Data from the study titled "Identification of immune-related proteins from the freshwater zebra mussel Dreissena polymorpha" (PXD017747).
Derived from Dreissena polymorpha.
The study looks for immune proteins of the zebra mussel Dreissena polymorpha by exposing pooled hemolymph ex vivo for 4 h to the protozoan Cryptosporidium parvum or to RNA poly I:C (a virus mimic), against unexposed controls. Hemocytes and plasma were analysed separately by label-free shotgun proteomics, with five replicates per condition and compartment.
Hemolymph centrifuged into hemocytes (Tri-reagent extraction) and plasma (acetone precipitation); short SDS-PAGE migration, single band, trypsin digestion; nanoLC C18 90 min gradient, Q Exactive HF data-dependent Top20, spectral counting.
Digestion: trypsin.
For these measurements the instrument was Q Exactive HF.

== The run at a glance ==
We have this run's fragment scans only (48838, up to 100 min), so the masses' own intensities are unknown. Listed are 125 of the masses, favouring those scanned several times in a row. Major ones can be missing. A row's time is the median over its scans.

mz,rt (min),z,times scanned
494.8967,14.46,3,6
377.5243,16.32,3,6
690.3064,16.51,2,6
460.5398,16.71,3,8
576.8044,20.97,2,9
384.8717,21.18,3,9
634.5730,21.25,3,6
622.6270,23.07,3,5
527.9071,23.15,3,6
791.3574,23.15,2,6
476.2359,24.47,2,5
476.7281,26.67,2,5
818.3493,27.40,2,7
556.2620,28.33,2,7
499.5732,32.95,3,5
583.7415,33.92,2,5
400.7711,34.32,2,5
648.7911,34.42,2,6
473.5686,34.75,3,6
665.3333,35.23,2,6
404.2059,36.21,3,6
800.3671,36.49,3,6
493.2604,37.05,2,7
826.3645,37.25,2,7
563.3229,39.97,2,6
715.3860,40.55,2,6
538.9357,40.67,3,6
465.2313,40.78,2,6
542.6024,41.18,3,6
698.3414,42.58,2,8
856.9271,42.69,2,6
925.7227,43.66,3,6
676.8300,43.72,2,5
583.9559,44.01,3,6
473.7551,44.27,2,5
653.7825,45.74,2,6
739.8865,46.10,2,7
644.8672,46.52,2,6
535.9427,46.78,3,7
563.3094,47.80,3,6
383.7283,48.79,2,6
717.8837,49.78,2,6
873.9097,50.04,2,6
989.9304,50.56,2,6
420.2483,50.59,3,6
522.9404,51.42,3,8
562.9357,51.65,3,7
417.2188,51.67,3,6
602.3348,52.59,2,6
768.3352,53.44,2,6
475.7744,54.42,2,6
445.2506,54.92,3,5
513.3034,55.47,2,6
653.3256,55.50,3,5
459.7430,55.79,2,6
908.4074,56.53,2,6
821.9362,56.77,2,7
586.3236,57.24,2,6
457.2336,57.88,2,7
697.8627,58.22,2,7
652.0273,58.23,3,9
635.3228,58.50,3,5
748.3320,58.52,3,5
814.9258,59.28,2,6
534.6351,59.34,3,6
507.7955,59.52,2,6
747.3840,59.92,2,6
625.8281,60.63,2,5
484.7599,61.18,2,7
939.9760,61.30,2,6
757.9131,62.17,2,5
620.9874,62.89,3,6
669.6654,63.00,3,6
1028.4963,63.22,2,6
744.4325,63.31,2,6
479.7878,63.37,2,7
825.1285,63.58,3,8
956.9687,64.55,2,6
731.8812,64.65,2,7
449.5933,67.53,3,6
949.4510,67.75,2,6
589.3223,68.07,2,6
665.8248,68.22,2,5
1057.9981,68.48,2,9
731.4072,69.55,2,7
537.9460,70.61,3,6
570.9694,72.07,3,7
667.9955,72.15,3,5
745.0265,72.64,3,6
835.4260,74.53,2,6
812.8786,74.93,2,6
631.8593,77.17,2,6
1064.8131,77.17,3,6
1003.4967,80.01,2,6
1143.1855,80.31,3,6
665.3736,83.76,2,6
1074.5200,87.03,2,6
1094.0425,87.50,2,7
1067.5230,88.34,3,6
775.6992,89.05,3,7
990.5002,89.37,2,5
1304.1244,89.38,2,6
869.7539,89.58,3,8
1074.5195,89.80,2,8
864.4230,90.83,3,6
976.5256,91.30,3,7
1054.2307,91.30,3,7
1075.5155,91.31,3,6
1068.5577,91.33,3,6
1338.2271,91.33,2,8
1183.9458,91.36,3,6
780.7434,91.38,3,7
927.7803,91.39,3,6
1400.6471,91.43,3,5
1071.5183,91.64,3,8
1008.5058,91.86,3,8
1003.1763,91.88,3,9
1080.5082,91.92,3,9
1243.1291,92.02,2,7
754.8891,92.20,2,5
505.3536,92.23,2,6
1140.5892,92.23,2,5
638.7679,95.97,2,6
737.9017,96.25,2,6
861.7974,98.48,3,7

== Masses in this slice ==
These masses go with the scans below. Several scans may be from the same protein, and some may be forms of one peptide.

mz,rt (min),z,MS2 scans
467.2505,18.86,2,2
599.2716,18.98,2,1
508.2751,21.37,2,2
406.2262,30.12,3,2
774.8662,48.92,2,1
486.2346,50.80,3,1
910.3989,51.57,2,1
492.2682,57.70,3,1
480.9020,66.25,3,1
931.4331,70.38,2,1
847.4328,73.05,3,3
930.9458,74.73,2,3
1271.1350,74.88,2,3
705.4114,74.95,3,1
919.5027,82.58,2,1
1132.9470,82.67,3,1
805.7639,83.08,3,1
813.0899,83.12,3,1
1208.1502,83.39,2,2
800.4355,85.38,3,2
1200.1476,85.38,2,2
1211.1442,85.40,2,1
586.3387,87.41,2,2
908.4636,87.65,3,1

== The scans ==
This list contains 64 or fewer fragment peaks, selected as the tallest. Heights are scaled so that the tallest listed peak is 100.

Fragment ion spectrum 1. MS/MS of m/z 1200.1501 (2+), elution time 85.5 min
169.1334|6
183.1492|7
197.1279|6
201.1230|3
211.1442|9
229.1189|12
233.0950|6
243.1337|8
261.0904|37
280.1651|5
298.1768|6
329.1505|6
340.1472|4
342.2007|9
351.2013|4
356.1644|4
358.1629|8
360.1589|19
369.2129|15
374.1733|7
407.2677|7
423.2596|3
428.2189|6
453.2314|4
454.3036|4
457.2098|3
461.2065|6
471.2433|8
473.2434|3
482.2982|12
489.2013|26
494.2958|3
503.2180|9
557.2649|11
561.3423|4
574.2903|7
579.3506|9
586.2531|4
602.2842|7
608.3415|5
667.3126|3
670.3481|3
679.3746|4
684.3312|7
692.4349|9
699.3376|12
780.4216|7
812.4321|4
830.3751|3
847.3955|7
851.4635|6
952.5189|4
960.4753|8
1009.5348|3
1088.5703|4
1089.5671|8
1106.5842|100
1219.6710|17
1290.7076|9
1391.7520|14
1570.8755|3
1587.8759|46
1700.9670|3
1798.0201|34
Fragment annotation: PV-CO internal (169.13) | LP-CO internal (183.15) | PV internal (197.13) | VT internal (201.12) | LP internal (211.14) | EV internal (229.12) | a2 (233.10) | EL internal (243.13) | b2 (261.09) | PVT-H2O internal (280.17) | PVT internal (298.18) | VEL internal (342.20) | EVE internal (358.16) | b3 (360.16) | PVTA internal (369.21) | PLPV internal (407.27) | y3 (423.26) | a4 (461.21) | EVEL internal (471.24) | PVTAL internal (482.30) | b4 (489.20) | y4 (494.30) | a5 (574.29) | PLPVTA internal (579.35) | b5 (602.28) | y5 (608.34) | y6 (679.37) | b6 (699.34) | y7 (780.42) | b7 (812.43) | y8 (851.46) | y9 (952.52) | y10 (1009.53) | y11-H2O (1088.57) | y11-NH3 (1089.57) | y11 (1106.58) | y12 (1219.67) | y13 (1290.71) | y14 (1391.75) | y16 (1587.88) | y17 (1700.97) | y18 (1798.02)
Candidate: MEVELPLPVTALPGTATANAYIK, near certain, 99%
Protein: Alpha-2-macroglobulin domain-containing protein (DPMN_187017, A0A9D4DPQ8)

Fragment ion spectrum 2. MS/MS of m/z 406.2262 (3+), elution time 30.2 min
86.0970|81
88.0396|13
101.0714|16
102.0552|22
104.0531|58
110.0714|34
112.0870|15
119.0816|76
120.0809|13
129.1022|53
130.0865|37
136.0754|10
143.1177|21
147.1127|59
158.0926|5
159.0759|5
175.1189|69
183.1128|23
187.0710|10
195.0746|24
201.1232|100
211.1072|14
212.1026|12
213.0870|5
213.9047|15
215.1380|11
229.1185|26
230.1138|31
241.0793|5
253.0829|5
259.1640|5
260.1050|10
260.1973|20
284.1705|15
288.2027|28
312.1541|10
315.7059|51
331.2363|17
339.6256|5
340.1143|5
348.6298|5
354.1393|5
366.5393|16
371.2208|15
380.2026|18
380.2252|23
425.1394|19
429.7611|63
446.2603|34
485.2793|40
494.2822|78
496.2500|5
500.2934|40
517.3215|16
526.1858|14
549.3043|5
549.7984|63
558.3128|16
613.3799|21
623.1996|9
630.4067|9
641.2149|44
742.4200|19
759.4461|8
Fragment annotation: imm. L/I (86.10) | imm. Q (101.07) | imm. E (102.06) | imm. R-NH3 (112.09) | y1-NH3 (158.09) | y1 (175.12) | LS-H2O internal (183.11) | LS internal (201.12) | EV-H2O internal (211.11) | b2-H2O (212.10) | b2-NH3 (213.09) | EV internal (229.12) | b2 (230.11) | y4^2 (259.16) | y5^2 (315.71) | y6-H2O^2 (371.22) | y6^2 (380.23) | y7^2 (429.76) | y8-H2O^2 (485.28) | y8^2 (494.28) | y4-NH3 (500.29) | y4 (517.32) | y9-H2O^2 (549.30) | y9-NH3^2 (549.80) | y9^2 (558.31) | y5-NH3 (613.38) | y5 (630.41) | y6-NH3 (742.42) | y6 (759.45)
Candidate: TQEVELSVRR, toss-up, 50% / TQEVEISVRR, toss-up, 50%
Mass alone cannot separate the I and L versions.
Protein: Alpha-2-macroglobulin domain-containing protein (DPMN_187017, A0A9D4DPQ8)

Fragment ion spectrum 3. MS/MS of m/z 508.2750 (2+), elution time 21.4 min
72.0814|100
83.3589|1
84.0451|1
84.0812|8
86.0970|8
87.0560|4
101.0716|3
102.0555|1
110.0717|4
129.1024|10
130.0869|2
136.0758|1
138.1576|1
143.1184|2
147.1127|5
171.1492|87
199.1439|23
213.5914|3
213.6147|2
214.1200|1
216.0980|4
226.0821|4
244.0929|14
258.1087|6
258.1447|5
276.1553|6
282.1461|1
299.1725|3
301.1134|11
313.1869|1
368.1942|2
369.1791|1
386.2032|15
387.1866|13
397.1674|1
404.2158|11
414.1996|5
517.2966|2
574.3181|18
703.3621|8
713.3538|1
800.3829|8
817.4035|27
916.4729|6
Fragment annotation: imm. V (72.08) | imm. E-H2O (84.05) | imm. K-NH3 (84.08) | imm. L/I (86.10) | imm. N (87.06) | imm. Q (101.07) | imm. E (102.06) | y1-H2O (129.10) | y1-NH3 (130.09) | y1 (147.11) | a2 (171.15) | b2 (199.14) | VN internal (214.12) | NE-CO internal (216.10) | NE-H2O internal (226.08) | NE internal (244.09) | QE internal (258.11) | y2-H2O (258.14) | y2 (276.16) | GIQ internal (299.17) | NEG internal (301.11) | b3 (313.19) | y3-H2O (386.20) | y3-NH3 (387.19) | y3 (404.22) | NEGI internal (414.20) | y4 (517.30) | y5 (574.32) | y6 (703.36) | y7-NH3 (800.38) | y7 (817.40) | y8 (916.47)
Candidate: VVNEGIQEK, near certain, 99%
Protein: Alpha-2-macroglobulin domain-containing protein (DPMN_187017, A0A9D4DPQ8)

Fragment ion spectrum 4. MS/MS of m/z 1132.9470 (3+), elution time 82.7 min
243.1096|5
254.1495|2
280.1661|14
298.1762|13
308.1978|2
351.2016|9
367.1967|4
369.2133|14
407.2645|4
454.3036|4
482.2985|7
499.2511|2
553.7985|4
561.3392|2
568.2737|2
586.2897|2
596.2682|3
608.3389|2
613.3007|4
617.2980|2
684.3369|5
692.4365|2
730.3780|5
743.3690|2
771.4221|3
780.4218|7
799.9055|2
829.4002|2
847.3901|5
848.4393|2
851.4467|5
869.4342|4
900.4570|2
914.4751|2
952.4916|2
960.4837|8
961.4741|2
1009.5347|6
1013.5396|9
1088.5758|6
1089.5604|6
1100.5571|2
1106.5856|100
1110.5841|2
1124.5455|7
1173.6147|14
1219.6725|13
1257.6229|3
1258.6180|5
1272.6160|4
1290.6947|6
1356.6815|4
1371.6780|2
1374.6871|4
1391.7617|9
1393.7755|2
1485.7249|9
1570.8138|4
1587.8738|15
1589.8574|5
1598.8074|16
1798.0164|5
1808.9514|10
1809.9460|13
Fragment annotation: PVT-H2O internal (280.17) | PVT internal (298.18) | PLP internal (308.20) | b4-NH3 (367.20) | PVTA internal (369.21) | PLPV internal (407.26) | PVTAL internal (482.30) | b5 (499.25) | y11^2 (553.80) | b6-H2O (568.27) | b6 (586.29) | y5 (608.34) | b14^2 (743.37) | y7 (780.42) | b15^2 (799.91) | b16^2 (848.44) | y8 (851.45) | b9 (869.43) | y9 (952.49) | y10 (1009.53) | y11-H2O (1088.58) | y11-NH3 (1089.56) | y11 (1106.59) | y12 (1219.67) | b12 (1257.62) | b12 isotope (1258.62) | y13 (1290.69) | b13 (1356.68) | y14 (1391.76) | b14 (1485.72) | a15 (1570.81) | y16 (1587.87) | b15 (1598.81) | y18 (1798.02) | b17 (1808.95) | b17 isotope (1809.95)
Candidate: LNVGDSPSVKMEVELPLPVTALPGTATANAYIK via the M+1 peak, near certain, 99%
Protein: Alpha-2-macroglobulin domain-containing protein (DPMN_187017, A0A9D4DPQ8)

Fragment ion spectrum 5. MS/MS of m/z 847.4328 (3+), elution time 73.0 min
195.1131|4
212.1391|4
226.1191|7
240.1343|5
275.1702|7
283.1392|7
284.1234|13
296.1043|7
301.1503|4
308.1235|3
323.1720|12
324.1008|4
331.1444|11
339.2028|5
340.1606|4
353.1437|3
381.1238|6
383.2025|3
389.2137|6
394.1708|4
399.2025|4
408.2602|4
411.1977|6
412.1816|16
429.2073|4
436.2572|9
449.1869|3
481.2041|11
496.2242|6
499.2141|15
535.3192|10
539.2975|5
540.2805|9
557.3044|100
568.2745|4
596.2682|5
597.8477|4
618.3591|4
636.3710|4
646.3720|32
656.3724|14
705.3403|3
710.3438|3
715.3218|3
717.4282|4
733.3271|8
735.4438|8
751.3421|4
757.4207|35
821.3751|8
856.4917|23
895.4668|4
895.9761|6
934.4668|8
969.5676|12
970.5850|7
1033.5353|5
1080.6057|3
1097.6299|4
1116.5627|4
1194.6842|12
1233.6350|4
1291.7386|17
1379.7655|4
Fragment annotation: y4^2 (195.11) | PQ internal (226.12) | y3 (275.17) | PAN internal (283.14) | PGE internal (284.12) | C[Carbamidomethyl]Y-CO internal (296.10) | YGS internal (308.12) | PPQ internal (323.17) | C[Carbamidomethyl]Y internal (324.10) | b3 (331.14) | PQL internal (339.20) | PANG internal (340.16) | C[Carbamidomethyl]YG internal (381.12) | y4 (389.21) | PANGA internal (411.20) | PGEQ internal (412.18) | PPQL internal (436.26) | PGEQS internal (499.21) | y6-NH3 (540.28) | y6 (557.30) | PGEQSP internal (596.27) | y12^2 (597.85) | PPQLVT internal (636.37) | y13^2 (646.37) | y7 (656.37) | b7-H2O (733.33) | b7 (751.34) | y8 (757.42) | y9 (856.49) | y18^2 (895.47) | y18^2 isotope (895.98) | y10 (969.57) | y11-NH3 (1080.61) | y11 (1097.63) | y12 (1194.68) | y24-NH3^2 (1233.64) | y13 (1291.74)
Candidate: GLC[Carbamidomethyl]YGSLPGEQSPPQLVTVPANGAK, near certain, 99%
Protein: Alpha-2-macroglobulin domain-containing protein (DPMN_187017, A0A9D4DPQ8)

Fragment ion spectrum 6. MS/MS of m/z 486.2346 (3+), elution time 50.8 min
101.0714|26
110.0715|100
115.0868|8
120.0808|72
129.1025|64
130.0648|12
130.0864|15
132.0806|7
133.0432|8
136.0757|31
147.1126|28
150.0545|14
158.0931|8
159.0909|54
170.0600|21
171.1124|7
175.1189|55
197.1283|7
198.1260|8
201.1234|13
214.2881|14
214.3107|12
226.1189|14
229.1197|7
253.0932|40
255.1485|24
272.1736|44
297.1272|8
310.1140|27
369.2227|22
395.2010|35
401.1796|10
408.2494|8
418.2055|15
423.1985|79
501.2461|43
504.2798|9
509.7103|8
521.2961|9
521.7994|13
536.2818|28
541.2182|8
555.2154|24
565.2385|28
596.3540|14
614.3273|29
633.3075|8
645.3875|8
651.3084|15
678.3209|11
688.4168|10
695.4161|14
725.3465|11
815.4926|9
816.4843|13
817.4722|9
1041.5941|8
Fragment annotation: imm. Q (101.07) | imm. H (110.07) | y1-NH3 (158.09) | y1 (175.12) | b2 (253.09) | b3 (310.11) | a4 (395.20) | y3-NH3 (401.18) | y3 (418.21) | b4 (423.20) | b5 (536.28) | y4 (565.24) | y5-CH4SO (614.33) | b6 (651.31) | y5 (678.32)
Candidate: HDGIIDQLM[Oxidation]QDR, near certain, 99%
Protein: alpha-L-fucosidase (DPMN_120771, A0A9D4GP93)

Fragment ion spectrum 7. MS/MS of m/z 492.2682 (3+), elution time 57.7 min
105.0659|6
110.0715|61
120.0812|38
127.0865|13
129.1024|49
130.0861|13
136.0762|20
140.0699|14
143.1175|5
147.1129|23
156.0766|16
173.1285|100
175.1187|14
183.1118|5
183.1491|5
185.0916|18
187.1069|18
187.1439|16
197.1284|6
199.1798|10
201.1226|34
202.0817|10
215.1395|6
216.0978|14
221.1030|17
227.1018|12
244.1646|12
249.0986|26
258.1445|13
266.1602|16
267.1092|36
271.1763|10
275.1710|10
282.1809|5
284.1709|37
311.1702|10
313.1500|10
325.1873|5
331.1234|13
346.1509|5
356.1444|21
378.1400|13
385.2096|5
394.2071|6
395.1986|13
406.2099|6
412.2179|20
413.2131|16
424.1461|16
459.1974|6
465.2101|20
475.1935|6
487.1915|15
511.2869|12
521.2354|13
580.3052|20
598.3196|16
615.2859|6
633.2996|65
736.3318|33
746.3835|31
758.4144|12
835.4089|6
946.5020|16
Fragment annotation: imm. H (110.07) | y1-H2O (129.10) | y1-NH3 (130.09) | imm. Y (136.08) | y1 (147.11) | y2-H2O (266.16) | y2 (284.17) | b3-H2O (313.15) | b4-H2O (412.22) | y3 (413.21) | GYEH internal (487.19) | b5-H2O (511.29) | b6-H2O (598.32) | y5-H2O (615.29) | y5 (633.30) | y6 (746.38) | y8 (946.50)
Candidate: QTTVVSLLGYEHK, near certain, 99%
Protein: alpha-L-fucosidase (DPMN_120771, A0A9D4GP93)

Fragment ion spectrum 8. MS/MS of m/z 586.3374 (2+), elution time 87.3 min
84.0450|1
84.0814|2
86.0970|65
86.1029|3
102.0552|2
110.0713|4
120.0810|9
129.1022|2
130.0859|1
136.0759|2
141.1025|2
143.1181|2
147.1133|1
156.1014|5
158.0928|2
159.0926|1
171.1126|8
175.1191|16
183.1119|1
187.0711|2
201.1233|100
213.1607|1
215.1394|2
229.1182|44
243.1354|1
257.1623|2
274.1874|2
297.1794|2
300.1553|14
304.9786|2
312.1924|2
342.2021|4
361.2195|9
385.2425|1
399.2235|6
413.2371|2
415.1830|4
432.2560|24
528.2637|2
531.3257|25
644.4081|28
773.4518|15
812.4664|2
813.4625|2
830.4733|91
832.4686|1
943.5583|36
Fragment annotation: imm. E-H2O (84.05) | imm. L/I (86.10) | imm. E (102.06) | IG-CO internal (143.12) | y1-NH3 (158.09) | IG internal (171.11) | y1 (175.12) | GE internal (187.07) | a2 (201.12) | LV internal (213.16) | EL-CO internal (215.14) | b2 (229.12) | EL internal (243.14) | y2-NH3 (257.16) | y2 (274.19) | IGE internal (300.16) | b3 (342.20) | y3 (361.22) | b4 (399.22) | IIGE internal (413.24) | y4 (432.26) | b5 (528.26) | y5 (531.33) | y6 (644.41) | y7 (773.45) | y8-H2O (812.47) | y8 (830.47) | y9 (943.56)
Candidate: DIIGELVASVR, near certain, 99%
Protein: alpha-L-fucosidase (DPMN_120771, A0A9D4GP93)

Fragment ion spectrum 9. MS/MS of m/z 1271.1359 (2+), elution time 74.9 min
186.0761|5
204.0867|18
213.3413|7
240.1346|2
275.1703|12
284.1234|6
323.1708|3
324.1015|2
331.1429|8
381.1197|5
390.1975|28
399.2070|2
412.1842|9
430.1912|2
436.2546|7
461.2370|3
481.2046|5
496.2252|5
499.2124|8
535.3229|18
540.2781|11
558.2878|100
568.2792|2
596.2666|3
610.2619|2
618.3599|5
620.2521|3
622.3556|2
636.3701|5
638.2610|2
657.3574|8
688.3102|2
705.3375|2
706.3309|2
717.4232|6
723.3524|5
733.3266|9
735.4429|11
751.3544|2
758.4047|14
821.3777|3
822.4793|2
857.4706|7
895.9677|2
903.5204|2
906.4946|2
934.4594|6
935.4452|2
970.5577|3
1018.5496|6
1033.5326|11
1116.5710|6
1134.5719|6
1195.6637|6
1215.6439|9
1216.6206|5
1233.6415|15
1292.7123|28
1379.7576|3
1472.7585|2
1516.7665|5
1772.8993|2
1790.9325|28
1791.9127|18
Relative to scan 5, this peptide measures about 0.98 Da heavier. The peaks in common include scan 5's b3, b7 and y3. Moved by the same mass: that scan's y4 to 390.20, y6 to 558.29, y7 to 657.36, y8 to 758.40, y9 to 857.47.
Fragment annotation: y3 (275.17) | PGE internal (284.12) | PPQ internal (323.17) | C[Carbamidomethyl]Y internal (324.10) | b3 (331.14) | C[Carbamidomethyl]YG internal (381.12) | y4 (390.20) | PGEQ internal (412.18) | PPQL internal (436.25) | y5 (461.24) | PGEQS internal (499.21) | PPQLV internal (535.32) | y6 (558.29) | PGEQSP internal (596.27) | a6 (610.26) | b6-H2O (620.25) | PPQLVT internal (636.37) | b6 (638.26) | y7 (657.36) | a7 (723.35) | b7-H2O (733.33) | b7 (751.35) | y8 (758.40) | y9 (857.47) | y18^2 (895.97) | y10 (970.56) | y12 (1195.66) | y13 (1292.71) | y14 (1379.76) | y18-H2O (1772.90) | y18 (1790.93)
Candidate: GLC[Carbamidomethyl]YGSLPGEQSPPQLVTVPAN[Deamidated]GAK, near certain, 99%
Protein: Alpha-2-macroglobulin domain-containing protein (DPMN_187017, A0A9D4DPQ8)

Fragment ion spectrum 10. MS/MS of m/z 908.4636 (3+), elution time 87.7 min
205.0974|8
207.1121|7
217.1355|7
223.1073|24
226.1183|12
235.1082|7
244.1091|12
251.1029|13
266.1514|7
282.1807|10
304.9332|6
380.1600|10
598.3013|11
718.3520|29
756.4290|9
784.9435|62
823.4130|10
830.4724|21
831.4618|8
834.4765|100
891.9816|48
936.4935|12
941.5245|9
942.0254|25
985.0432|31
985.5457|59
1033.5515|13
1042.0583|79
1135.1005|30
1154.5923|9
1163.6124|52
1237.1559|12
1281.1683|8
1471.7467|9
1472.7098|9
Fragment annotation: FG internal (205.10) | SF-CO internal (207.11) | a2 (223.11) | SF internal (235.11) | GW internal (244.11) | b2 (251.10) | b3-H2O (380.16) | y14^2 (756.43) | y15^2 (784.94) | y8 (830.47) | y16^2 (834.48) | y17^2 (891.98) | y18^2 (941.52) | y19^2 (985.04) | y19^2 isotope (985.55) | y20-NH3^2 (1033.55) | y20^2 (1042.06) | y21^2 (1135.10) | y22^2 (1163.61) | y23^2 (1237.16)
Candidate: YSFGWNSVDVGPSRDIIGELVASVR, very likely, 90%
Protein: alpha-L-fucosidase (DPMN_120771, A0A9D4GP93)

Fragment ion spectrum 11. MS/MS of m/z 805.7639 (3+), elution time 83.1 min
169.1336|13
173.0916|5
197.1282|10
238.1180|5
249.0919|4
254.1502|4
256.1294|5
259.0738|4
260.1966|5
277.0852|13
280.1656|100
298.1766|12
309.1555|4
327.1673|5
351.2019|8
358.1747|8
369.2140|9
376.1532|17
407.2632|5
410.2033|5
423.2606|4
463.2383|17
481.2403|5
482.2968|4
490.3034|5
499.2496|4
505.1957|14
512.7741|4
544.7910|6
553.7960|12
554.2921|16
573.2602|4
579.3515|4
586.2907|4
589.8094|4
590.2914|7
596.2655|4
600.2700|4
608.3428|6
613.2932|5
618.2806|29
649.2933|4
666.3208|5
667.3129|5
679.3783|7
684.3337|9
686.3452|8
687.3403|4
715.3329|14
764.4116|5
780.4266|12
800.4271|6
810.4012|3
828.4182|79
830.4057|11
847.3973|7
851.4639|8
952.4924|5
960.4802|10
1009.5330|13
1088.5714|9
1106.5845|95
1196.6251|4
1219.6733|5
Relative to scan 1, this peptide measures about 15.98 Da heavier. Recurring here: scan 1's y3, y5, y6, y7, y8, y10, y11 and y12. Moved by the same mass: that scan's b3 to 376.15, b4 to 505.20, b5 to 618.28, b6 to 715.33, b7 to 828.42.
Fragment annotation: PV-CO internal (169.13) | TA internal (173.09) | PV internal (197.13) | PGT-H2O internal (238.12) | a2 (249.09) | PGT internal (256.13) | b2-H2O (259.07) | y2 (260.20) | b2 (277.09) | PVT-H2O internal (280.17) | PVT internal (298.18) | PGTA internal (327.17) | ATAN internal (358.17) | PVTA internal (369.21) | b3 (376.15) | PLPV internal (407.26) | y3 (423.26) | PVTAL internal (482.30) | PGTATA internal (499.25) | b4 (505.20) | y11-H2O^2 (544.79) | y11^2 (553.80) | PLPVTA internal (579.35) | b5-H2O (600.27) | y5 (608.34) | b5 (618.28) | y6 (679.38) | a6 (687.34) | b6 (715.33) | y7 (780.43) | a7 (800.43) | b7-H2O (810.40) | b7 (828.42) | y8 (851.46) | y10 (1009.53) | y11-H2O (1088.57) | y11 (1106.58) | b11 (1196.63) | y12 (1219.67)
Candidate: M[Oxidation]EVELPLPVTALPGTATANAYIK, near certain, 99%
Protein: Alpha-2-macroglobulin domain-containing protein (DPMN_187017, A0A9D4DPQ8)

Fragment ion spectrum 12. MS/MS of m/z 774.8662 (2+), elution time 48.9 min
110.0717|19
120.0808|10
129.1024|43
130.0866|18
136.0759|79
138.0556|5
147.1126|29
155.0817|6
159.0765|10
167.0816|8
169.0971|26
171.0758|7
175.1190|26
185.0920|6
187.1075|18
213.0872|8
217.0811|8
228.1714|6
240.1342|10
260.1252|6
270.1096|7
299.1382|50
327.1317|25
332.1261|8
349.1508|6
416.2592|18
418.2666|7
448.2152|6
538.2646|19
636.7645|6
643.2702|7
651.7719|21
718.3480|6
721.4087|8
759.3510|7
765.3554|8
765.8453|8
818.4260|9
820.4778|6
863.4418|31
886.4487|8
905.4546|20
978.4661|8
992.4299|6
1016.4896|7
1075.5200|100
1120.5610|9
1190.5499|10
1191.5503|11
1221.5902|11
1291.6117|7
Fragment annotation: b2-H2O (169.10) | y1 (175.12) | b2 (187.11) | b3-H2O (240.13) | SAT internal (260.13) | y4 (416.26) | y10^2 (538.26) | y8 (863.44) | y9 (978.47) | y10 (1075.52) | y11 (1190.55) | y11 isotope (1191.55)
Candidate: VSATDPDSC[Carbamidomethyl]SIGALR, very likely, 90%
Protein: Uncharacterized protein (DPMN_104299, A0A9D4H7G7)

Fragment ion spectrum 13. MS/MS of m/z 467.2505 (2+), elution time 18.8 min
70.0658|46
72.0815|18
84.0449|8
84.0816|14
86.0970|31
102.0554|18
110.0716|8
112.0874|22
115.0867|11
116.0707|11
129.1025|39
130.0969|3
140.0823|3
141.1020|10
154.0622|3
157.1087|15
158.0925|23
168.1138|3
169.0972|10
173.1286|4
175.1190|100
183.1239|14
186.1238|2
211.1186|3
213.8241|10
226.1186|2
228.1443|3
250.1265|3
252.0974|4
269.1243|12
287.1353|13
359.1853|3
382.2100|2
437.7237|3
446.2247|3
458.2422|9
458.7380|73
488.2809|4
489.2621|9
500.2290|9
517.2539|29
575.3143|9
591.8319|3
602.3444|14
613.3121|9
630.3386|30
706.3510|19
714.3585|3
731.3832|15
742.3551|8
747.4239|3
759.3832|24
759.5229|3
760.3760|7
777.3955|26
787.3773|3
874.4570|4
Fragment annotation: imm. E-H2O (84.04) | imm. L/I (86.10) | imm. E (102.06) | imm. R-NH3 (112.09) | y1-H2O (157.11) | y1-NH3 (158.09) | y1 (175.12) | b2-NH3 (211.12) | b2 (228.14) | b5-H2O^2 (250.13) | y2-NH3 (287.14) | b3 (359.19) | b4 (446.22) | precursor-H2O^2 (458.24) | precursor-NH3^2 (458.74) | y4 (488.28) | a5 (489.26) | b5-NH3 (500.23) | b5 (517.25) | y5 (575.31) | a6 (602.34) | b6-NH3 (613.31) | b6 (630.34) | y6 (706.35) | a7 (731.38) | b7-NH3 (742.36) | b7 (759.38) | y7-NH3 (760.38) | y7 (777.40)
Candidate: RAMSALER, near certain, 99%
Protein: Alpha-2-macroglobulin domain-containing protein (DPMN_187017, A0A9D4DPQ8)

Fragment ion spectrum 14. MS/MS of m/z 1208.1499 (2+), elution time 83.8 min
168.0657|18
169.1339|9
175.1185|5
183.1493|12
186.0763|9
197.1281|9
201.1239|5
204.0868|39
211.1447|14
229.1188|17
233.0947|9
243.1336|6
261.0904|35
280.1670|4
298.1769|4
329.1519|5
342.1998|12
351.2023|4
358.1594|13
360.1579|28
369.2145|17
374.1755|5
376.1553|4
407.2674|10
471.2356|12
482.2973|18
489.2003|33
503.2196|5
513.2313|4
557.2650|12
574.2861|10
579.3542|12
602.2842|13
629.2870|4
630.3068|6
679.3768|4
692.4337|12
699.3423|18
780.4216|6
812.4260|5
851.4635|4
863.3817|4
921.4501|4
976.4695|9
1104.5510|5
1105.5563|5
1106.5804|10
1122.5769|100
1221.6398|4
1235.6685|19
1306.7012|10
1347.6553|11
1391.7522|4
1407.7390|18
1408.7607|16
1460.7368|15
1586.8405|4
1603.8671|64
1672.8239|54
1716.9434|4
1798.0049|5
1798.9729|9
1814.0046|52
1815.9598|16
Same neutral mass as scan 11, at another charge. A modification may sit on another residue here, which would move the fragments between the two sites. The peaks in common include scan 11's y6, y7 and y8.
Fragment annotation: PV-CO internal (169.13) | LP-CO internal (183.15) | PV internal (197.13) | VT internal (201.12) | LP internal (211.14) | EV internal (229.12) | a2 (233.09) | EL internal (243.13) | b2 (261.09) | PVT-H2O internal (280.17) | PVT internal (298.18) | VEL internal (342.20) | EVE internal (358.16) | b3 (360.16) | PVTA internal (369.21) | PLPV internal (407.27) | PVTAL internal (482.30) | b4 (489.20) | a5 (574.29) | b5 (602.28) | y6 (679.38) | b6 (699.34) | y7 (780.42) | b7 (812.43) | y8 (851.46) | y11-NH3 (1105.56) | y11 (1122.58) | y12 (1235.67) | y13 (1306.70) | y14 (1407.74) | y16-NH3 (1586.84) | y16 (1603.87) | y17 (1716.94) | y18 (1814.00)
Candidate: MEVELPLPVTALP[Oxidation]GTATANAYIK, likely, 70%
Protein: Alpha-2-macroglobulin domain-containing protein (DPMN_187017, A0A9D4DPQ8), if the peptide is right

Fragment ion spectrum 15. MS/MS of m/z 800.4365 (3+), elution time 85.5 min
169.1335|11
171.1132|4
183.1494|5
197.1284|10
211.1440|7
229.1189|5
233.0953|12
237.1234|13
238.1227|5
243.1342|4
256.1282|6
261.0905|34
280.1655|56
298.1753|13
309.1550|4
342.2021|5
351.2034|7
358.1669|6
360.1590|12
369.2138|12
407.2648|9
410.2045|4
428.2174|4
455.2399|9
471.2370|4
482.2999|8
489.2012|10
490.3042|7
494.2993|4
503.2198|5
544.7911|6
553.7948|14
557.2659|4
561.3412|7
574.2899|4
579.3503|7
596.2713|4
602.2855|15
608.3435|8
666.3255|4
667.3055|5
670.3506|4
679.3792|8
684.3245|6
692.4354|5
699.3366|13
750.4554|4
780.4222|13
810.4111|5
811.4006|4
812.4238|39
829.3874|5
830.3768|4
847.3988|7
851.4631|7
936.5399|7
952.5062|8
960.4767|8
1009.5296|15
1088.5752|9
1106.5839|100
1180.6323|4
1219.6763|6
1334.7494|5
The same neutral mass as scan 1, at another charge and at about the same time. The peaks in common include scan 1's y5, y6, y7, y8, y9, y10, y11 and y12.
Fragment annotation: PV-CO internal (169.13) | LP-CO internal (183.15) | PV internal (197.13) | LP internal (211.14) | EV internal (229.12) | a2 (233.10) | EL internal (243.13) | PGT internal (256.13) | b2 (261.09) | PVT-H2O internal (280.17) | PVT internal (298.18) | VEL internal (342.20) | b3 (360.16) | PVTA internal (369.21) | PLPV internal (407.26) | PGTAT internal (428.22) | PVTAL internal (482.30) | b4 (489.20) | y4 (494.30) | y11-H2O^2 (544.79) | y11^2 (553.79) | a5 (574.29) | PLPVTA internal (579.35) | b5 (602.29) | y5 (608.34) | y6 (679.38) | b6 (699.34) | y7 (780.42) | b7 (812.42) | y8 (851.46) | y9 (952.51) | y10 (1009.53) | y11-H2O (1088.58) | y11 (1106.58) | b11 (1180.63) | y12 (1219.68)
Candidate: MEVELPLPVTALPGTATANAYIK, near certain, 99%
Protein: Alpha-2-macroglobulin domain-containing protein (DPMN_187017, A0A9D4DPQ8)

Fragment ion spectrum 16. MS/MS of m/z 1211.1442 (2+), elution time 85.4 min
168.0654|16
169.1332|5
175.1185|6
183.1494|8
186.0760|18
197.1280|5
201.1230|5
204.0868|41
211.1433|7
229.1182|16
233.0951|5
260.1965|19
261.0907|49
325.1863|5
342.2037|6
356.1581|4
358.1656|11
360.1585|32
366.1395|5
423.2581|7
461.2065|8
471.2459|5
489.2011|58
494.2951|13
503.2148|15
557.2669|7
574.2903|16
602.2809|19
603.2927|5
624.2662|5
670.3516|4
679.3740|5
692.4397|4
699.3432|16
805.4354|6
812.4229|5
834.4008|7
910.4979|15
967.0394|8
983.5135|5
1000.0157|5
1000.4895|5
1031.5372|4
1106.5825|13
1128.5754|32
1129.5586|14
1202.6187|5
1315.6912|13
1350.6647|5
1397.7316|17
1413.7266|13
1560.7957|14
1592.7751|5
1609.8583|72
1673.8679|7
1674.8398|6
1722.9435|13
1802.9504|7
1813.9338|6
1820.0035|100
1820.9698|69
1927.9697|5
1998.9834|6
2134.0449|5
Fragment annotation: none made
Candidate: none found

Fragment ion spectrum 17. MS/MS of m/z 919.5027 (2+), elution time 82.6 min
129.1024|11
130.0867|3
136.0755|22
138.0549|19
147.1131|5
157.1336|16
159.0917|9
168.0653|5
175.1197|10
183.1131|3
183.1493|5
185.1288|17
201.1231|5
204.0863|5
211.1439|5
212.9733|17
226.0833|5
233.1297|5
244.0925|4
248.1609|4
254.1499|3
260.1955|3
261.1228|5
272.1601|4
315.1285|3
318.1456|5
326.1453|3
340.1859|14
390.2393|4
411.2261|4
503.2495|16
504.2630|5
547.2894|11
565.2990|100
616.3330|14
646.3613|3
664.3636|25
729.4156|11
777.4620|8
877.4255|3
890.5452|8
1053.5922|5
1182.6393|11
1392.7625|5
Fragment annotation: y1-H2O (129.10) | y1-NH3 (130.09) | imm. Y (136.08) | y1 (147.11) | a2 (157.13) | LS-H2O internal (183.11) | PL-CO internal (183.15) | b2 (185.13) | LS internal (201.12) | PL internal (211.14) | y2 (248.16) | b3-H2O (254.15) | b3 (272.16) | PGY internal (318.15) | PLE internal (340.19) | YII internal (390.24) | y3 (411.23) | PLEY internal (503.25) | y5-H2O (547.29) | y5 (565.30) | PLEYI internal (616.33) | y6-H2O (646.36) | y6 (664.36) | PLEYII internal (729.42) | y7 (777.46) | y8 (890.55) | y9 (1053.59) | y10 (1182.64) | y12 (1392.76)
Candidate: ALSSSPLEYIIVPGYTK, near certain, 99%
Protein: Uncharacterized protein (DPMN_104299, A0A9D4H7G7)

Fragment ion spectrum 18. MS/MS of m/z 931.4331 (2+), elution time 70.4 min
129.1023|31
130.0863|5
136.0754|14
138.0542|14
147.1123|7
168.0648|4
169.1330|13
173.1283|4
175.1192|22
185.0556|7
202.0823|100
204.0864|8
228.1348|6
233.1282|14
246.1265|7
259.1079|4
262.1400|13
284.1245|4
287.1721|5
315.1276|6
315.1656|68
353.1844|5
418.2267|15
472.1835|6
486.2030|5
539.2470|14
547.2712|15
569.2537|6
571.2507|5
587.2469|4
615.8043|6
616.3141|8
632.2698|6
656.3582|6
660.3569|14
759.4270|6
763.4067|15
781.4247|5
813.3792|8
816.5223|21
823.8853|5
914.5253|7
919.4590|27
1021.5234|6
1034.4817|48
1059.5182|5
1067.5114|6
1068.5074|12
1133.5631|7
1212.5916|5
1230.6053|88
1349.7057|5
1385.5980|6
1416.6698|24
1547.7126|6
Fragment annotation: y1-H2O (129.10) | y1-NH3 (130.09) | y1 (147.11) | b2-NH3 (185.06) | b2 (202.08) | NL internal (228.13) | y2 (262.14) | GEP internal (284.12) | a3 (287.17) | b3 (315.17) | y4 (418.23) | PVN[Deamidated]C[Carbamidomethyl] internal (472.18) | b5-NH3 (486.20) | y5 (547.27) | PVN[Deamidated]C[Carbamidomethyl]V internal (571.25) | y11^2 (615.80) | b6 (632.27) | y6 (660.36) | y7 (759.43) | y8 (919.46) | y9 (1034.48) | y10 (1133.56) | y11-H2O (1212.59) | y11 (1230.61) | y13 (1416.67) | y14 (1547.71)
Candidate: SNLMGEPVN[Deamidated]C[Carbamidomethyl]VLEGVDK, near certain, 99%
Protein: Alpha-2-macroglobulin domain-containing protein (DPMN_187017, A0A9D4DPQ8)

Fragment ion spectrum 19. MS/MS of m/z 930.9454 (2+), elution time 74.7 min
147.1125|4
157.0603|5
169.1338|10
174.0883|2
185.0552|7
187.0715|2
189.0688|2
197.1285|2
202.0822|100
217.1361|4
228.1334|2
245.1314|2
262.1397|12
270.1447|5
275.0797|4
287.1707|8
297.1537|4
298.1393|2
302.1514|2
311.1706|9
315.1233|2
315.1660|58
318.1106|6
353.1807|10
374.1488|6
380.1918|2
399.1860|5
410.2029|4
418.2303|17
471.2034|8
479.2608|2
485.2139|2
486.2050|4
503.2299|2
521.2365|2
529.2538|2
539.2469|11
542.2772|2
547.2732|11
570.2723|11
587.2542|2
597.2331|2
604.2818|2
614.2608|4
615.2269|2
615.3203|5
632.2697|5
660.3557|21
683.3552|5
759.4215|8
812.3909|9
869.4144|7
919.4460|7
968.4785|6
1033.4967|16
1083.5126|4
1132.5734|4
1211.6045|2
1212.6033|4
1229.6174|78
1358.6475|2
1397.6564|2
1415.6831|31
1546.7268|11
Against scan 18, the neutral mass is about 0.98 Da lighter. Recurring here: scan 18's b6, y1, y2, y4, y5, y6, y7 and y8. Shifted by that mass, divided by the ion's charge: that scan's y9 to 1033.50, y10 to 1132.57, y11 to 1229.62, y11^2 to 615.32, y13 to 1415.68.
Fragment annotation: y1 (147.11) | PV-CO internal (169.13) | a2 (174.09) | b2-NH3 (185.06) | GE internal (187.07) | MG internal (189.07) | PV internal (197.13) | b2 (202.08) | LM-CO internal (217.14) | NL internal (228.13) | LM internal (245.13) | y2 (262.14) | NC[Carbamidomethyl] internal (275.08) | a3 (287.17) | b3-H2O (297.15) | b3-NH3 (298.14) | LMG internal (302.15) | PVN internal (311.17) | b3 (315.17) | MGE internal (318.11) | VNC[Carbamidomethyl] internal (374.15) | y4 (418.23) | PVNC[Carbamidomethyl] internal (471.20) | b5-H2O (485.21) | b5-NH3 (486.21) | b5 (503.23) | y5 (547.27) | PVNC[Carbamidomethyl]V internal (570.27) | b6-H2O (614.26) | y11^2 (615.32) | b6 (632.27) | y6 (660.36) | PVNC[Carbamidomethyl]VL internal (683.36) | y7 (759.42) | y8 (919.45) | y9 (1033.50) | y10 (1132.57) | y11-H2O (1211.60) | y11-NH3 (1212.60) | y11 (1229.62) | y12 (1358.65) | y13-H2O (1397.66) | y13 (1415.68) | y14 (1546.73)
Candidate: SNLMGEPVNC[Carbamidomethyl]VLEGVDK, near certain, 99%
Protein: Alpha-2-macroglobulin domain-containing protein (DPMN_187017, A0A9D4DPQ8)

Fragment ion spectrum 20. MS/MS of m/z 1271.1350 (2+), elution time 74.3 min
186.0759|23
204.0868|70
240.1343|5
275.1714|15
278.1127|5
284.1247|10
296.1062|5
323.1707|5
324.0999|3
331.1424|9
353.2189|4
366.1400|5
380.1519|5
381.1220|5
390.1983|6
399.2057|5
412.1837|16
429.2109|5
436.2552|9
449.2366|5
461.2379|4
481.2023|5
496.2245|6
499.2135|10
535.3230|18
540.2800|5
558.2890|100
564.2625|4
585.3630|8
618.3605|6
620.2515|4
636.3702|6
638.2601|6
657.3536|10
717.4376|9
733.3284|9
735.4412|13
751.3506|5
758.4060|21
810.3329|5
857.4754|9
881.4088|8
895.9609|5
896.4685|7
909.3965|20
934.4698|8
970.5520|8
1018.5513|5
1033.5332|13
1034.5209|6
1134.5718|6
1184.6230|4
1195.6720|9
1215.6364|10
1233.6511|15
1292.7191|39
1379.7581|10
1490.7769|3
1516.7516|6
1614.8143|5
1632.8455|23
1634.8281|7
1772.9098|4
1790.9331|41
Same precursor as scan 9. Recurring here: that scan's y8, y9, y10, y12, y13, y14, y18 and y18^2.
Fragment annotation: y3 (275.17) | PGE internal (284.12) | C[Carbamidomethyl]Y-CO internal (296.11) | PPQ internal (323.17) | C[Carbamidomethyl]Y internal (324.10) | b3 (331.14) | C[Carbamidomethyl]YG internal (381.12) | y4 (390.20) | PGEQ internal (412.18) | PPQL internal (436.26) | y5 (461.24) | PGEQS internal (499.21) | PPQLV internal (535.32) | y6 (558.29) | b6-H2O (620.25) | PPQLVT internal (636.37) | b6 (638.26) | y7 (657.35) | b7-H2O (733.33) | b7 (751.35) | y8 (758.41) | y9 (857.48) | y18^2 (895.96) | y18^2 isotope (896.47) | y10 (970.55) | y12 (1195.67) | y13 (1292.72) | y14 (1379.76) | y15-NH3 (1490.78) | y18-H2O (1772.91) | y18 (1790.93)
Candidate: GLC[Carbamidomethyl]YGSLPGEQSPPQLVTVPAN[Deamidated]GAK, near certain, 99%
Protein: Alpha-2-macroglobulin domain-containing protein (DPMN_187017, A0A9D4DPQ8)

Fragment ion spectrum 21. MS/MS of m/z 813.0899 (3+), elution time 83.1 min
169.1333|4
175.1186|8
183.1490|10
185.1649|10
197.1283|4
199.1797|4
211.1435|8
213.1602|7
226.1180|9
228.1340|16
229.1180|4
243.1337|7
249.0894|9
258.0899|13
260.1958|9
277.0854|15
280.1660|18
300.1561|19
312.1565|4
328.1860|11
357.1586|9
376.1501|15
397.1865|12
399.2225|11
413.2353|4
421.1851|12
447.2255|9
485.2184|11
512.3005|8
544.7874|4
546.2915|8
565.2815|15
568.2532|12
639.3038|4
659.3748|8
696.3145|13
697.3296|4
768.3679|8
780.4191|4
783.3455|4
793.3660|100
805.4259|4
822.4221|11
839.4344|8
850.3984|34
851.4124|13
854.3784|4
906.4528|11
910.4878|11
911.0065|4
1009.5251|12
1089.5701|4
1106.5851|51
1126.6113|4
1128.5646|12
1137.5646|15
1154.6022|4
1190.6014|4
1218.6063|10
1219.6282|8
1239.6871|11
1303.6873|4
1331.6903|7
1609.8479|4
Fragment annotation: none made
Candidate: no reliable match

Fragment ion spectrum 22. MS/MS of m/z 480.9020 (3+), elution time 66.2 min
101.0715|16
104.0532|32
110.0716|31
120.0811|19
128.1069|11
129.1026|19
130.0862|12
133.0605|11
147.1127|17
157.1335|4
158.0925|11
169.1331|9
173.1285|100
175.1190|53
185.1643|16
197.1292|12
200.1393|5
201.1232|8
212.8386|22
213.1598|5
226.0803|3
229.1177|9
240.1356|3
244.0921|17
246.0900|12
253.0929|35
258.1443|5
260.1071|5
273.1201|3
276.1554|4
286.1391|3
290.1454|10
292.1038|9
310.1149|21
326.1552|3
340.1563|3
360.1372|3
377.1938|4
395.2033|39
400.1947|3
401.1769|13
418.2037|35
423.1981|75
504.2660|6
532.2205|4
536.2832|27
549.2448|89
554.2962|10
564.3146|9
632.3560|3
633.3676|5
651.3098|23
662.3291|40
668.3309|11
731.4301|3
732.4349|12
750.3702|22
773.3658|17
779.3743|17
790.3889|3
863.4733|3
Against scan 6, this peptide measures about 16.00 Da lighter. The peaks in common include scan 6's b2, b3, b4, b5, b6, y1 and y3. Moved by the same mass: scan 6's y4 to 549.24, y5 to 662.33.
Fragment annotation: imm. Q (101.07) | imm. M (104.05) | imm. H (110.07) | y1-NH3 (158.09) | y1 (175.12) | ID-CO internal (201.12) | ID internal (229.12) | DQ internal (244.09) | b2 (253.09) | MQ internal (260.11) | y2-NH3 (273.12) | DGI internal (286.14) | y2 (290.15) | b3-H2O (292.10) | b3 (310.11) | b6^2 (326.16) | a4 (395.20) | y3-H2O (400.19) | y3-NH3 (401.18) | y3 (418.20) | b4 (423.20) | y4-NH3 (532.22) | b5 (536.28) | y4 (549.24) | b6 (651.31) | y5 (662.33) | y6-NH3 (773.37) | b7 (779.37) | y6 (790.39)
Candidate: HDGIIDQLMQDR, near certain, 99%
Protein: alpha-L-fucosidase (DPMN_120771, A0A9D4GP93)

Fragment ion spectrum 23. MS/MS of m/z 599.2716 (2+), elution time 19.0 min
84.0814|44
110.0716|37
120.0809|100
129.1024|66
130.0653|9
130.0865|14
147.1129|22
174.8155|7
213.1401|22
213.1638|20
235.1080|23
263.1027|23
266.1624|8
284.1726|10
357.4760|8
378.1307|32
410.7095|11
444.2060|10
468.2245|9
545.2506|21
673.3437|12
Fragment annotation: imm. K-NH3 (84.08) | imm. H (110.07) | imm. F (120.08) | y1-H2O (129.10) | y1-NH3 (130.09) | y1 (147.11) | a2 (235.11) | b2 (263.10) | y2-H2O (266.16) | y2 (284.17) | b3 (378.13) | y6^2 (410.71) | y3 (444.21) | y7^2 (468.22) | y4 (545.25) | y5 (673.34)
Candidate: FDDFKTC[Carbamidomethyl]HK, near certain, 99%
Protein: Alpha-2-macroglobulin domain-containing protein (DPMN_187017, A0A9D4DPQ8)

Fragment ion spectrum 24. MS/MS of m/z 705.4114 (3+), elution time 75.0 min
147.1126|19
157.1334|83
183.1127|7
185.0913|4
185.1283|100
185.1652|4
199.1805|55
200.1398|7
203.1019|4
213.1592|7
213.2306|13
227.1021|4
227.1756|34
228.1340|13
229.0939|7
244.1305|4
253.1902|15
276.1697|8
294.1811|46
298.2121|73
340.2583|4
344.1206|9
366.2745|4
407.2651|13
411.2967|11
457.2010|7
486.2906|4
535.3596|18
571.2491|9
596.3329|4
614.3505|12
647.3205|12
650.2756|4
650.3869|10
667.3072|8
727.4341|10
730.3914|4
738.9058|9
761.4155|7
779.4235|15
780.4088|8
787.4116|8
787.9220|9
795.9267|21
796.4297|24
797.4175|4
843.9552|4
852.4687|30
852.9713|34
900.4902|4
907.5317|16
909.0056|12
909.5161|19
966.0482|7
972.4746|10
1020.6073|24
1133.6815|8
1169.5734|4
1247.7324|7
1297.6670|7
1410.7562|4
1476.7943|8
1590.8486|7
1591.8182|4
Fragment annotation: none made
Candidate: unidentified

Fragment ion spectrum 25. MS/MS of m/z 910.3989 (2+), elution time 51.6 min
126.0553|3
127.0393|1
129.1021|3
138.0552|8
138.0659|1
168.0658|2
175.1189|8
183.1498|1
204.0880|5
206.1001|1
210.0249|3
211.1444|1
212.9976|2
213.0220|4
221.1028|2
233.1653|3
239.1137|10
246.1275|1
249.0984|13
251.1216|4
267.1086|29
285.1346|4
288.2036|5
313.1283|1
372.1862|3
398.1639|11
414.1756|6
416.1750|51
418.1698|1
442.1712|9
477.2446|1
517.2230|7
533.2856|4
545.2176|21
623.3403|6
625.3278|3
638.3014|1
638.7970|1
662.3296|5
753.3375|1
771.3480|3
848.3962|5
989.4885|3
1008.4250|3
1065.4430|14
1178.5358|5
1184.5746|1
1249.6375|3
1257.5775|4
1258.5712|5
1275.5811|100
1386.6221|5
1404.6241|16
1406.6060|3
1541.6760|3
Fragment annotation: y1 (175.12) | PI-CO internal (183.15) | PI internal (211.14) | HE-CO internal (239.11) | HE-H2O internal (249.10) | a2 (251.12) | HE internal (267.11) | FH internal (285.13) | y2 (288.20) | b3-H2O (398.16) | FHE internal (414.18) | b3 (416.18) | HEPI internal (477.24) | a4 (517.22) | y4 (533.29) | b4 (545.22) | y11^2 (638.30) | y11^2 isotope (638.80) | y5 (662.33) | y13^2 (771.35) | y7 (848.40) | y8 (1008.43) | y9 (1065.44) | y10 (1178.54) | y11-H2O (1257.58) | y11-H2O isotope (1258.57) | y11 (1275.58) | y12-H2O (1386.62) | y12 (1404.62) | y13 (1541.68)
Candidate: MFHEPIGC[Carbamidomethyl]GEQ[Deamidated]NMLR, likely, 80% / MFHEPIGC[Carbamidomethyl]GEQ[Deamidated]NMIR, long shot, 15%
Mass alone cannot separate the I and L versions.
Protein: Alpha-2-macroglobulin domain-containing protein (DPMN_187017, A0A9D4DPQ8)

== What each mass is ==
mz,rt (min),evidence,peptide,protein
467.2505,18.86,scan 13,RAMSALER,Alpha-2-macroglobulin domain-containing protein (A0A9D4DPQ8)
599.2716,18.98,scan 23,FDDFKTC[Carbamidomethyl]HK,Alpha-2-macroglobulin domain-containing protein (A0A9D4DPQ8)
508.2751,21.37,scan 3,VVNEGIQEK,Alpha-2-macroglobulin domain-containing protein (A0A9D4DPQ8)
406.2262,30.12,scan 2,TQEVELSVRR (I or L uncertain),Alpha-2-macroglobulin domain-containing protein (A0A9D4DPQ8)
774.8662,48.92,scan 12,VSATDPDSC[Carbamidomethyl]SIGALR,Uncharacterized protein (A0A9D4H7G7)
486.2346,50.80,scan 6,HDGIIDQLM[Oxidation]QDR,alpha-L-fucosidase (A0A9D4GP93)
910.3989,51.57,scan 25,MFHEPIGC[Carbamidomethyl]GEQ[Deamidated]NMLR (I or L uncertain),Alpha-2-macroglobulin domain-containing protein (A0A9D4DPQ8)
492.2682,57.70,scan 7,QTTVVSLLGYEHK,alpha-L-fucosidase (A0A9D4GP93)
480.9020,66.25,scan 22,HDGIIDQLMQDR,alpha-L-fucosidase (A0A9D4GP93)
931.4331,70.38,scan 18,SNLMGEPVN[Deamidated]C[Carbamidomethyl]VLEGVDK,Alpha-2-macroglobulin domain-containing protein (A0A9D4DPQ8)
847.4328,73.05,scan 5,GLC[Carbamidomethyl]YGSLPGEQSPPQLVTVPANGAK,Alpha-2-macroglobulin domain-containing protein (A0A9D4DPQ8)
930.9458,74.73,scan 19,SNLMGEPVNC[Carbamidomethyl]VLEGVDK,Alpha-2-macroglobulin domain-containing protein (A0A9D4DPQ8)
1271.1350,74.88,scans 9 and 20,GLC[Carbamidomethyl]YGSLPGEQSPPQLVTVPAN[Deamidated]GAK,Alpha-2-macroglobulin domain-containing protein (A0A9D4DPQ8)
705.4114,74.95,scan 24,unassigned,-
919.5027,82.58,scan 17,ALSSSPLEYIIVPGYTK,Uncharacterized protein (A0A9D4H7G7)
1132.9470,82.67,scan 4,LNVGDSPSVKMEVELPLPVTALPGTATANAYIK via the M+1 peak,Alpha-2-macroglobulin domain-containing protein (A0A9D4DPQ8)
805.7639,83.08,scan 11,M[Oxidation]EVELPLPVTALPGTATANAYIK,Alpha-2-macroglobulin domain-containing protein (A0A9D4DPQ8)
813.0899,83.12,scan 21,unassigned,-
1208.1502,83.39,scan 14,MEVELPLPVTALP[Oxidation]GTATANAYIK (uncertain),"Alpha-2-macroglobulin domain-containing protein (A0A9D4DPQ8), if the peptide is right"
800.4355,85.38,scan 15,MEVELPLPVTALPGTATANAYIK,Alpha-2-macroglobulin domain-containing protein (A0A9D4DPQ8)
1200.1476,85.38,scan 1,MEVELPLPVTALPGTATANAYIK,Alpha-2-macroglobulin domain-containing protein (A0A9D4DPQ8)
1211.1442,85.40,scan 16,unassigned,-
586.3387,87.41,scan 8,DIIGELVASVR,alpha-L-fucosidase (A0A9D4GP93)
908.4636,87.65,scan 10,YSFGWNSVDVGPSRDIIGELVASVR,alpha-L-fucosidase (A0A9D4GP93)

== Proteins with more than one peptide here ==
- Scans 1, 2, 3, 4, 5, 9, 11, 13, 15, 18, 19, 20, 23 and 25: 9 peptides of Alpha-2-macroglobulin domain-containing protein (DPMN_187017, A0A9D4DPQ8). These scans cover residues 468-492, 531-539, 567-631, 773-789 and 862-870 of its 946 residues. Scan 14 may belong here too.
- Scans 6, 7, 8, 10 and 22: 4 peptides of alpha-L-fucosidase (DPMN_120771, A0A9D4GP93). These scans cover residues 139-163, 334-345 and 413-425 of its 492 residues.
- Scans 12 and 17: 2 peptides of Uncharacterized protein (DPMN_104299, A0A9D4H7G7). These scans cover residues 169-183 and 484-500 of its 2440 residues.